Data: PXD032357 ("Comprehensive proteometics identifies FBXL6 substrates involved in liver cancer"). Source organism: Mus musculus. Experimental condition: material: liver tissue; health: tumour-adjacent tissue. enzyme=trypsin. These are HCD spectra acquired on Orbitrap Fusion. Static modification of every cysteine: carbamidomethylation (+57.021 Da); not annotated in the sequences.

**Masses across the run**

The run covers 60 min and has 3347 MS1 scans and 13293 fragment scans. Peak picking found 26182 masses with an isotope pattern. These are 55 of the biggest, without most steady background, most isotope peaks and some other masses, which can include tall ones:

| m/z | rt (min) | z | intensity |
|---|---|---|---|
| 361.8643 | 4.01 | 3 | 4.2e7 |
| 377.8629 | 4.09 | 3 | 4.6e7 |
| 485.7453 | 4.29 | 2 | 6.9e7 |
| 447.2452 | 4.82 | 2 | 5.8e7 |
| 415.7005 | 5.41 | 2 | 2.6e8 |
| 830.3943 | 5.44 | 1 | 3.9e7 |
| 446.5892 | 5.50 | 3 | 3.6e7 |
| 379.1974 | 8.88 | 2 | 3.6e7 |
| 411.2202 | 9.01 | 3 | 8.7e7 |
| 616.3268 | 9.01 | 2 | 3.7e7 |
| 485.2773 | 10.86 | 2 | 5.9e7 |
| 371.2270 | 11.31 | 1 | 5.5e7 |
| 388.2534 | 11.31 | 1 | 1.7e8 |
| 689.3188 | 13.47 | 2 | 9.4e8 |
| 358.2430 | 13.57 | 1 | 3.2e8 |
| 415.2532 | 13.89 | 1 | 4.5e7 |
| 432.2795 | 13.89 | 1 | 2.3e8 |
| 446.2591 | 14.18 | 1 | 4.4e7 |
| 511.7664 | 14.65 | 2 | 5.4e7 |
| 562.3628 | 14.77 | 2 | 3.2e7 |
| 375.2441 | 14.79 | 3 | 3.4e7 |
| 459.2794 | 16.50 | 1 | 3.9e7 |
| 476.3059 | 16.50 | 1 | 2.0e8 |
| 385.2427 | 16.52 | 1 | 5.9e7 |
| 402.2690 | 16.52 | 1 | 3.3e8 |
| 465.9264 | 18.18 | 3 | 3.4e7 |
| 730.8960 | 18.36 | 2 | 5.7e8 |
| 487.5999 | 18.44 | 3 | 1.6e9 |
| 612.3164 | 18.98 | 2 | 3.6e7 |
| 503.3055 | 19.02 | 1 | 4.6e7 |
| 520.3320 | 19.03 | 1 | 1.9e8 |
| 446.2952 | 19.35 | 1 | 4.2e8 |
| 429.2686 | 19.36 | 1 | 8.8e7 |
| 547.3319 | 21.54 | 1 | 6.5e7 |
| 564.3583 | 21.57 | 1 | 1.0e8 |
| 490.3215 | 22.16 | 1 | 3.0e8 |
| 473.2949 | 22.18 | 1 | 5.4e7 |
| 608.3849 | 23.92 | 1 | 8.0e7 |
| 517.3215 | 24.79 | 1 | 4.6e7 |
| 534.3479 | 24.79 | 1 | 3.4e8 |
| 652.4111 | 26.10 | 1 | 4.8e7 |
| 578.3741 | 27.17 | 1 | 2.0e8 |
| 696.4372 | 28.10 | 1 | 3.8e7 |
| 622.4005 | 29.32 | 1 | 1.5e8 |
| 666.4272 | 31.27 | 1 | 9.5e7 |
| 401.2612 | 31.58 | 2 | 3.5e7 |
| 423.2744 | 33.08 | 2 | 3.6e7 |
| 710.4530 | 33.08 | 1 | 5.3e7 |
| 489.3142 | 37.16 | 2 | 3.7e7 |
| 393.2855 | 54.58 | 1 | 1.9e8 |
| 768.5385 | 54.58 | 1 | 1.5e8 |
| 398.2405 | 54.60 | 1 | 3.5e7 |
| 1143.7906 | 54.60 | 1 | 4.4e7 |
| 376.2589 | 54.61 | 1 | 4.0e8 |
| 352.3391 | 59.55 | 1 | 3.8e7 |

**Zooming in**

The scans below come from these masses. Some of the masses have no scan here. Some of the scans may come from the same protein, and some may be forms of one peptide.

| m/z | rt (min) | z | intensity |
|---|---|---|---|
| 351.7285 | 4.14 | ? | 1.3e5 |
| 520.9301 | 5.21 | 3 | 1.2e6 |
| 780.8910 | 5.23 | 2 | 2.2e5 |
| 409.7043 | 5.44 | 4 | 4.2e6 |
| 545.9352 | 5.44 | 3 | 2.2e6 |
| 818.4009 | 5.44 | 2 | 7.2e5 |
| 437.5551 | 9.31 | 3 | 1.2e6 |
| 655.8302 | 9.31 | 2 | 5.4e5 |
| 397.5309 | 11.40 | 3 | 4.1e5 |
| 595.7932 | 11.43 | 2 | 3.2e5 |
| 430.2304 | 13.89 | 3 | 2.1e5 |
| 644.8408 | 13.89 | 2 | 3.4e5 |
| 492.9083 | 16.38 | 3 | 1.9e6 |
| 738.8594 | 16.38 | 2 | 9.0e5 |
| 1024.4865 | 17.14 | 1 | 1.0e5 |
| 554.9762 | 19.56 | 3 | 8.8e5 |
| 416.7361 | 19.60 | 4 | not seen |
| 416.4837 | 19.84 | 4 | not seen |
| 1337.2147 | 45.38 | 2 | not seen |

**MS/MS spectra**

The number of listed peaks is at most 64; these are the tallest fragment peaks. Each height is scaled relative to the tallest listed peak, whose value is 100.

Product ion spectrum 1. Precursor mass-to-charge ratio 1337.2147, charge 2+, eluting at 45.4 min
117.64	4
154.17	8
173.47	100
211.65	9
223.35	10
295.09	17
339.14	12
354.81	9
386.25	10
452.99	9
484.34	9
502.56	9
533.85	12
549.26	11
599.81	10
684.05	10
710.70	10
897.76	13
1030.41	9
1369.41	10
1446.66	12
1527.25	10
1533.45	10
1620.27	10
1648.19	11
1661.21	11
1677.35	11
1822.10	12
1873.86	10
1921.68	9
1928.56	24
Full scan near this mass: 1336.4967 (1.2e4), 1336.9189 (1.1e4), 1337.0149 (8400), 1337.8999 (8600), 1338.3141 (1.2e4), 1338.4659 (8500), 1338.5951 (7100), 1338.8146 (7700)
Sequence: no confident match

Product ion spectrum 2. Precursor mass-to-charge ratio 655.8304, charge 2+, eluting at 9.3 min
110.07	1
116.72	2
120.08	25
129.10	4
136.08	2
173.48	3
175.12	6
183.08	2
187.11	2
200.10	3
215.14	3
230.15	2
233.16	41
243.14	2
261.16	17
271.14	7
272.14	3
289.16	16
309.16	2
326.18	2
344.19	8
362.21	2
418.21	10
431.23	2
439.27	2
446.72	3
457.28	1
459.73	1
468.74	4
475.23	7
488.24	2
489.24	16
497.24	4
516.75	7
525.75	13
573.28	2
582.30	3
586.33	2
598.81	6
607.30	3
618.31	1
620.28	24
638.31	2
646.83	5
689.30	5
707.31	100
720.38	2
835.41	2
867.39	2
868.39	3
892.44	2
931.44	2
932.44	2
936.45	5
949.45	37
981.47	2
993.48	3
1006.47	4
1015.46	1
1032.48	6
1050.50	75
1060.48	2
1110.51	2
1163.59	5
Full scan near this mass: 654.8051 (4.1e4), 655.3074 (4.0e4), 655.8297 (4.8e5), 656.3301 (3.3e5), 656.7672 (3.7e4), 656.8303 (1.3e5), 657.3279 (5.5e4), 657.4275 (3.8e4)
Sequence: FLTK(gg)SMAENR
Confidence in the match: high
Next best: nothing close
Labelled peaks: 120.08 F immonium, 175.12 y1, 215.14 internal LT, 233.16 a2, 261.16 b2, 272.14 y2-NH3, 289.16 y2, 344.19 b3-H2O, 362.21 b3, 418.21 y3, 431.23 internal TK(gg)S, 439.27 internal LTK(gg)-H2O, 457.28 internal LTK(gg), 475.23 y7 2+, 489.24 y4, 516.75 y8-H2O 2+, 525.75 y8 2+, 573.28 y9-H2O 2+, 582.30 y9 2+, 586.33 b4-H2O, 620.28 y5, 646.83 prec-H2O 2+, 689.30 y6-H2O, 707.31 y6, 931.44 y7-H2O, 932.44 y7-H2O isotope, 949.45 y7, 1032.48 y8-H2O, 1050.50 y8, 1163.59 y9

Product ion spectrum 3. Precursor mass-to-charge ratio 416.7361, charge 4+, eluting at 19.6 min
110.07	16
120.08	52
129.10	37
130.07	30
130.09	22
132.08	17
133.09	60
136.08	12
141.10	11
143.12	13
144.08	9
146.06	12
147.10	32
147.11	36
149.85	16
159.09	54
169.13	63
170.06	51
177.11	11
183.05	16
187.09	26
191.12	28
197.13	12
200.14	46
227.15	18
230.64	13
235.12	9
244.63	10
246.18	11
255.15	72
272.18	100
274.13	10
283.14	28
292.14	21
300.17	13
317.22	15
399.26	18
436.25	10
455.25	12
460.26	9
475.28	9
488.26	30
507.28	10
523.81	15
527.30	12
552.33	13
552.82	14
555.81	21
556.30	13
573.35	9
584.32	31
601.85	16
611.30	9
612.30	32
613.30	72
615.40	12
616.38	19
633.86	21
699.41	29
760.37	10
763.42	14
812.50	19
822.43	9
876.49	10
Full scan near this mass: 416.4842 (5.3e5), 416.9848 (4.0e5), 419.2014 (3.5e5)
Sequence: WLPVGPHIM(ox)GK(gg)AVK picked at isotope +1
Confidence in the match: high
Next best: nothing close
Labelled peaks: 110.07 H immonium, 129.10 y1-H2O, 130.09 y1-NH3, 147.11 y1, 159.09 W immonium, 246.18 y2, 272.18 a2, 292.14 internal GPH, 300.17 b2, 317.22 y3, 455.25 y12 3+, 475.28 y8-CH4SO 2+, 488.26 internal PVGPH, 507.28 y8 2+, 523.81 y9-CH4SO 2+, 555.81 y9 2+, 584.32 y10 2+, 601.85 y11-CH4SO 2+, 616.38 y5, 633.86 y11 2+, 699.41 y6-CH4SO, 763.42 y6, 812.50 y7-CH4SO, 876.49 y7

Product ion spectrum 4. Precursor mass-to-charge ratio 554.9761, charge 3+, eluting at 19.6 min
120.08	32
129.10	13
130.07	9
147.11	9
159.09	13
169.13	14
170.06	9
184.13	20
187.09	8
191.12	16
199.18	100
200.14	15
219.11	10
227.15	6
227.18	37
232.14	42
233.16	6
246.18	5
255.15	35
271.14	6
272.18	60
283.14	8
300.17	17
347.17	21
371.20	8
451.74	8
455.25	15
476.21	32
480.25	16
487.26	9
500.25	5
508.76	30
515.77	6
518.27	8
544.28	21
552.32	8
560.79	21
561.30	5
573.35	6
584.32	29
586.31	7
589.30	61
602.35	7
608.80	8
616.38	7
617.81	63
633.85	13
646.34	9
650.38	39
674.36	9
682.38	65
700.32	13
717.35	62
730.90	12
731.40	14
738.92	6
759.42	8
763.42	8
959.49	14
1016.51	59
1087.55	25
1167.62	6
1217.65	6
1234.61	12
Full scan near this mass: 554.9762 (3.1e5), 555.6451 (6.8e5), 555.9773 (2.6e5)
Sequence: WLPVGPHIM(ox)GK(gg)AVK
Confidence in the match: high
Next best: nothing close
Labelled peaks: 129.10 y1-H2O, 147.11 y1, 159.09 W immonium, 246.18 y2, 272.18 a2, 300.17 b2, 455.25 y12 3+, 552.32 y10-CH4SO 2+, 584.32 y10 2+, 616.38 y5, 633.85 y11 2+, 650.38 y12-CH4SO 2+, 682.38 y12 2+, 738.92 y13 2+, 763.42 y6, 1167.62 y10

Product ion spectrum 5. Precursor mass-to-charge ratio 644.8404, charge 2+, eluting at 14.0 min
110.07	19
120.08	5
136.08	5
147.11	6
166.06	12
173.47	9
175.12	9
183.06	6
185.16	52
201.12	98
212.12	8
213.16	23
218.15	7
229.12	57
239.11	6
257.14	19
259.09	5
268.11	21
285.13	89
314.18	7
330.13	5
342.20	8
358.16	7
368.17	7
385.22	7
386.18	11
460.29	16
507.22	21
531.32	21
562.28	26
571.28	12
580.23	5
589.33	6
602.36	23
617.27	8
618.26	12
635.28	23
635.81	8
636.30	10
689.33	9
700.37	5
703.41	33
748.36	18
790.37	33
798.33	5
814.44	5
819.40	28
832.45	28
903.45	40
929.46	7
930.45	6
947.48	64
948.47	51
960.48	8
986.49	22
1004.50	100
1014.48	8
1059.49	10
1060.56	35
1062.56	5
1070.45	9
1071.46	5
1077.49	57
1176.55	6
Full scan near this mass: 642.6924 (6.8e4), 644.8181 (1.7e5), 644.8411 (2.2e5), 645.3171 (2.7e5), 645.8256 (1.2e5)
Sequence: DILDETAAK(gg)AK
Confidence in the match: high
Next best: nothing close
Labelled peaks: 147.11 y1, 201.12 a2, 218.15 y2, 229.12 b2, 342.20 b3, 358.16 internal LDE, 385.22 internal AAK(gg), 460.29 y3, 531.32 y4, 602.36 y5, 703.41 y6, 814.44 y7-H2O, 832.45 y7, 929.46 y8-H2O, 930.45 y8-NH3, 947.48 y8, 1060.56 y9

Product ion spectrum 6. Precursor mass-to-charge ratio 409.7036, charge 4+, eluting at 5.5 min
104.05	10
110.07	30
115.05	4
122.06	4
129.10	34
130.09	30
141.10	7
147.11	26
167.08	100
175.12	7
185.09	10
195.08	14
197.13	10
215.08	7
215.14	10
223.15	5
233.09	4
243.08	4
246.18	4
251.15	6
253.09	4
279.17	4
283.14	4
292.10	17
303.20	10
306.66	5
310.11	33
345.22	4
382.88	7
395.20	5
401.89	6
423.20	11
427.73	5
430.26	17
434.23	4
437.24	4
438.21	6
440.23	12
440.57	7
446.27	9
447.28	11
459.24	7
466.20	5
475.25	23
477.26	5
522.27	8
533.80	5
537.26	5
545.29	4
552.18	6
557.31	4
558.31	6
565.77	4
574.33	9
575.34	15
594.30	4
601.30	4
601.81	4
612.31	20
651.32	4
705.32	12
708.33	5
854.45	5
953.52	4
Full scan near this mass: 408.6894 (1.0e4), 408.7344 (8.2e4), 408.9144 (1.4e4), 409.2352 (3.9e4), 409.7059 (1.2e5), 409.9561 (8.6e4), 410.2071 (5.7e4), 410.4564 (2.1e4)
Sequence: EMGDHLVK(gg)HGDGVK
Confidence in the match: high
Next best: nothing close
Labelled peaks: 104.05 M immonium, 110.07 H immonium, 129.10 y1-H2O, 130.09 y1-NH3, 147.11 y1, 233.09 a2, 243.08 b2-H2O, 246.18 y2, 303.20 y3, 306.66 y6 2+, 310.11 internal GDH, 401.89 y10 3+, 423.20 internal GDHL, 427.73 y7 2+, 440.23 y11 3+, 459.24 y12 3+, 475.25 y5, 477.26 y8 2+, 533.80 y9 2+, 594.30 y6-H2O, 612.31 y6, 854.45 y7, 953.52 y8

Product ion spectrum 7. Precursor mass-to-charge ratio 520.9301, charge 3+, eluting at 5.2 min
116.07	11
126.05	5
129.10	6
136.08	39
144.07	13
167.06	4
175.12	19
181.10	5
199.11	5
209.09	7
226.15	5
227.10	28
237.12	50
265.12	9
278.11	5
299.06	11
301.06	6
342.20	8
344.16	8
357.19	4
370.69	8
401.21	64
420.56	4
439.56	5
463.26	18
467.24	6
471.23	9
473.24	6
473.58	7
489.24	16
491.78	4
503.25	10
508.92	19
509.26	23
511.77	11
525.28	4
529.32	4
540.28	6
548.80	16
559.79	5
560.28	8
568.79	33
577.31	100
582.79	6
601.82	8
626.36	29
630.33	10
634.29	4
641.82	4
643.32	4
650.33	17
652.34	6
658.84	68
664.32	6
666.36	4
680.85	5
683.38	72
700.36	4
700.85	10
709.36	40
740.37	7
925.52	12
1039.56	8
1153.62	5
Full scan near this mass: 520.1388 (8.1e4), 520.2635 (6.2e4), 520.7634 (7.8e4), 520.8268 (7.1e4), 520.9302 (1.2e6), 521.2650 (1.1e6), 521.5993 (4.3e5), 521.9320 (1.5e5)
Sequence: (ac)-TTYNNK(gg)GPKPER
Confidence in the match: high
Next best: nothing close
Labelled peaks: 116.07 a1, 136.08 Y immonium, 144.07 b1, 175.12 y1, 226.15 internal PK, 227.10 b2-H2O, 237.12 internal TY-CO, 265.12 internal TY, 278.11 internal YN, 342.20 y6 2+, 357.19 internal NK(gg), 401.21 y3, 439.56 y10 3+, 463.26 y7 2+, 471.23 internal NNK(gg), 473.24 y11 3+, 473.58 y11 3+ isotope, 511.77 y8-NH3 2+, 568.79 y9-NH3 2+, 577.31 y9 2+, 626.36 y5, 634.29 internal YNNK(gg), 650.33 y10-NH3 2+, 658.84 y10 2+, 666.36 y6-NH3, 683.38 y6, 700.36 y11-H2O 2+, 700.85 y11-NH3 2+, 709.36 y11 2+, 925.52 y7, 1039.56 y8, 1153.62 y9

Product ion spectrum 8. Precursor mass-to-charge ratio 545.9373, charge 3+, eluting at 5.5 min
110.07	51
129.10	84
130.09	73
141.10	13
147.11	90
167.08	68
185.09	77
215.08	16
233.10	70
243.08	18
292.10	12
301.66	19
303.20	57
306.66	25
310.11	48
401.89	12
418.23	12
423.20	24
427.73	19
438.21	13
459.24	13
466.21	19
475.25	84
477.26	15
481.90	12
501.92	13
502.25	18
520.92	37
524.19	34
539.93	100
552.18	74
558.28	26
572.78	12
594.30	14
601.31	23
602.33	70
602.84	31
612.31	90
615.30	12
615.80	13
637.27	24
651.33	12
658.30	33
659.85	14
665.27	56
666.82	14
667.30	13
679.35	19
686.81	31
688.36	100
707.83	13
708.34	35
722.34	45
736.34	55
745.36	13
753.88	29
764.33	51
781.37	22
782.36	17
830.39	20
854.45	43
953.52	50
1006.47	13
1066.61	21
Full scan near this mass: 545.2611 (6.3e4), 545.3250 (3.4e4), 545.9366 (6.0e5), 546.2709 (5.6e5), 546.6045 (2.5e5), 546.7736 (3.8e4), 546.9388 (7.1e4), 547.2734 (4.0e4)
Same neutral mass as scan 6, at another charge and at about the same time. The peaks in common include scan 6's y3, y5, y6, y6 2+, y7, y7 2+, y8 and y8 2+.
Sequence: EMGDHLVK(gg)HGDGVK
Confidence in the match: high
Next best: nothing close
Labelled peaks: 110.07 H immonium, 129.10 y1-H2O, 130.09 y1-NH3, 147.11 y1, 233.10 a2, 243.08 b2-H2O, 303.20 y3, 306.66 y6 2+, 310.11 internal GDH, 418.23 y4, 423.20 internal GDHL, 427.73 y7 2+, 475.25 y5, 477.26 y8 2+, 539.93 prec-H2O 3+, 552.18 b5-H2O, 594.30 y6-H2O, 612.31 y6, 651.33 y11-NH3 2+, 658.30 b11-H2O 2+, 659.85 y11 2+, 665.27 b6-H2O, 667.30 b11 2+, 679.35 y12-H2O 2+, 686.81 b12-H2O 2+, 688.36 y12 2+, 736.34 b13-H2O 2+, 753.88 y13 2+, 764.33 b7-H2O, 782.36 b7, 854.45 y7, 953.52 y8, 1066.61 y9

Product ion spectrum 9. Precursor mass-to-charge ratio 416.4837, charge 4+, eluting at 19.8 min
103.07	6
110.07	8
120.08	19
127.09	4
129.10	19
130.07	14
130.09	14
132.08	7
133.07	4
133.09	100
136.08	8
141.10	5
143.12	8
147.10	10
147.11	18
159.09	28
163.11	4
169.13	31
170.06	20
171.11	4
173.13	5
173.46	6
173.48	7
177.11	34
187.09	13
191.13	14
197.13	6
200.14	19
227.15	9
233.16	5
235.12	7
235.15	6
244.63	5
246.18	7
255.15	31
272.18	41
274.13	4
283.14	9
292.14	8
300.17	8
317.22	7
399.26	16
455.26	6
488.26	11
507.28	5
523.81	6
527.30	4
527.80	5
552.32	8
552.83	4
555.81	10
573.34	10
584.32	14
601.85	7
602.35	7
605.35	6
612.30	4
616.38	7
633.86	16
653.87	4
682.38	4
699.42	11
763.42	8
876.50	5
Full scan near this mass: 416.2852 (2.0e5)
The same neutral mass as scan 4, in a different charge state and at about the same time. Shared peaks include scan 4's y1, y2, y5, y6, y10 2+, y11 2+, y12 2+ and y12 3+.
Sequence: WLPVGPHIM(ox)GK(gg)AVK
Confidence in the match: high
Next best: nothing close
Labelled peaks: 110.07 H immonium, 129.10 y1-H2O, 130.09 y1-NH3, 147.11 y1, 159.09 W immonium, 246.18 y2, 272.18 a2, 300.17 b2, 317.22 y3, 455.26 y12 3+, 488.26 internal PVGPH, 507.28 y8 2+, 555.81 y9 2+, 584.32 y10 2+, 601.85 y11-CH4SO 2+, 616.38 y5, 633.86 y11 2+, 682.38 y12 2+, 699.42 y6-CH4SO, 763.42 y6, 876.50 y7

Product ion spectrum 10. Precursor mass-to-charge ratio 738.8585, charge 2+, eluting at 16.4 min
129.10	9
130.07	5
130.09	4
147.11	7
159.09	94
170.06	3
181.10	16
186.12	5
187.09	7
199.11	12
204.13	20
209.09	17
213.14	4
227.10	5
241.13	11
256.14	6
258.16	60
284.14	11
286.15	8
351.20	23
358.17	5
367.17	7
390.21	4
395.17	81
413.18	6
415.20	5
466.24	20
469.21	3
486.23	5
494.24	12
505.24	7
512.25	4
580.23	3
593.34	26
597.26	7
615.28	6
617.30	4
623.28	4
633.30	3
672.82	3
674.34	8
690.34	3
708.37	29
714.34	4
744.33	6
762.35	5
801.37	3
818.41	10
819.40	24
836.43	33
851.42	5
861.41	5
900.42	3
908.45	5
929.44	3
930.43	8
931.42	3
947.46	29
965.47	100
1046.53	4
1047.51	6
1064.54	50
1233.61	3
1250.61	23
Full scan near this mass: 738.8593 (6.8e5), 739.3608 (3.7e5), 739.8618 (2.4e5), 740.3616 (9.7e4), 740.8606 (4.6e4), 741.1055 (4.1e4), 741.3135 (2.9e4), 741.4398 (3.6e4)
Sequence: EPWVEQDK(gg)FGK
Confidence in the match: high
Next best: nothing close
Labelled peaks: 129.10 y1-H2O, 130.09 y1-NH3, 147.11 y1, 159.09 W immonium, 186.12 y2-H2O, 199.11 a2, 204.13 y2, 209.09 b2-H2O, 227.10 b2, 256.14 internal PW-CO, 258.16 internal WV-CO, 284.14 internal PW, 286.15 internal WV, 351.20 y3, 358.17 internal DK(gg), 390.21 internal K(gg)F, 395.17 b3-H2O, 413.18 b3, 415.20 internal WVE, 486.23 internal QDK(gg), 494.24 b4-H2O, 505.24 internal DK(gg)F, 512.25 b4, 593.34 y4, 615.28 internal EQDK(gg), 617.30 y9-NH3 2+, 623.28 b5-H2O, 633.30 internal QDK(gg)F, 674.34 y10 2+, 708.37 y5, 818.41 y6-H2O, 819.40 y6-NH3, 836.43 y6, 947.46 y7-H2O, 965.47 y7, 1046.53 y8-H2O, 1047.51 y8-NH3, 1064.54 y8, 1250.61 y9

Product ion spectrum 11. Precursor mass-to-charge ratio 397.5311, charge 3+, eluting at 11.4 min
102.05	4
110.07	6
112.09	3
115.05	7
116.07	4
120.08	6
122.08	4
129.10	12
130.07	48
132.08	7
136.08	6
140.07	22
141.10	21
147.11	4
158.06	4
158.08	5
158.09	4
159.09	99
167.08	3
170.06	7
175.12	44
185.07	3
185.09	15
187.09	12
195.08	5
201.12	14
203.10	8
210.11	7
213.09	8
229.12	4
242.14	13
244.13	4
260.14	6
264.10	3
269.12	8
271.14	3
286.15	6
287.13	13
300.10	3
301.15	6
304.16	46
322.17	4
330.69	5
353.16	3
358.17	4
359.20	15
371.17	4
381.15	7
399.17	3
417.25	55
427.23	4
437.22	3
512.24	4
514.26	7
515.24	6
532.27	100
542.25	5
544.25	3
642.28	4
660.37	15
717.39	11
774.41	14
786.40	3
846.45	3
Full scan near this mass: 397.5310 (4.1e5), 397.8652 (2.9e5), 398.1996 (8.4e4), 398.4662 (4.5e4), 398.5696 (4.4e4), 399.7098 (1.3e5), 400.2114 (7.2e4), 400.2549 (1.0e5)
Sequence: ETWK(gg)DIER
Confidence in the match: high
Next best: nothing close
Labelled peaks: 102.05 a1, 112.09 R-NH3 immonium, 158.09 y1-NH3, 159.09 W immonium, 175.12 y1, 201.12 internal DI-CO, 203.10 a2, 213.09 b2-H2O, 229.12 internal DI, 286.15 y2-H2O, 287.13 y2-NH3, 304.16 y2, 358.17 internal K(gg)D, 399.17 b3-H2O, 417.25 y3, 514.26 y4-H2O, 515.24 y4-NH3, 532.27 y4, 544.25 internal WK(gg)D, 642.28 b4-NH3, 774.41 y5

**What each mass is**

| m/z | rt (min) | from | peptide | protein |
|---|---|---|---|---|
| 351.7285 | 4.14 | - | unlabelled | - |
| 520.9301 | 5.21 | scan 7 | (ac)-TTYNNK(gg)GPKPER | Hpd |
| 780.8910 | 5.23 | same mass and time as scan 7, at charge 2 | (ac)-TTYNNK(gg)GPKPER | Hpd |
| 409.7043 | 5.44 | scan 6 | EMGDHLVK(gg)HGDGVK | Hpd |
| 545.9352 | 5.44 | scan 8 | EMGDHLVK(gg)HGDGVK | Hpd |
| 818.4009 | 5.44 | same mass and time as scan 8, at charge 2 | EMGDHLVK(gg)HGDGVK | Hpd |
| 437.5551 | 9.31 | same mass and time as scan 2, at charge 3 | FLTK(gg)SMAENR | Tmt1b |
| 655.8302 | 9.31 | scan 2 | FLTK(gg)SMAENR | Tmt1b |
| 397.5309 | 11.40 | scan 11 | ETWK(gg)DIER | Tmt1b |
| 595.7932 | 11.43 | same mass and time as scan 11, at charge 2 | ETWK(gg)DIER | Tmt1b |
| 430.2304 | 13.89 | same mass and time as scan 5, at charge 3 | DILDETAAK(gg)AK | Irgm2 |
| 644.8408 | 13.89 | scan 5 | DILDETAAK(gg)AK | Irgm2 |
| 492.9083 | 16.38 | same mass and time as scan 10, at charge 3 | EPWVEQDK(gg)FGK | Hpd |
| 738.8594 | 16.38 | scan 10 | EPWVEQDK(gg)FGK | Hpd |
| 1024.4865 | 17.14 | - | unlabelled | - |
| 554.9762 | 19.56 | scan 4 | WLPVGPHIM(ox)GK(gg)AVK | Tmt1b |
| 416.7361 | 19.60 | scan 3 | WLPVGPHIM(ox)GK(gg)AVK picked at isotope +1 | Tmt1b |
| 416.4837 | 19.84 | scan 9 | WLPVGPHIM(ox)GK(gg)AVK | Tmt1b |
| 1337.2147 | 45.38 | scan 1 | unlabelled | - |

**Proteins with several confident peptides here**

- Scans 2, 3, 4, 9 and 11: 3 peptides of Thiol S-methyltransferase TMT1B (Tmt1b, Q9DD20). These scans cover residues 106-115, 207-214 and 231-244 of its 244 residues.
- Scans 6, 7, 8 and 10: 3 peptides of 4-hydroxyphenylpyruvate dioxygenase (Hpd, P49429). These scans cover residues 2-13, 81-94 and 120-130 of its 393 residues.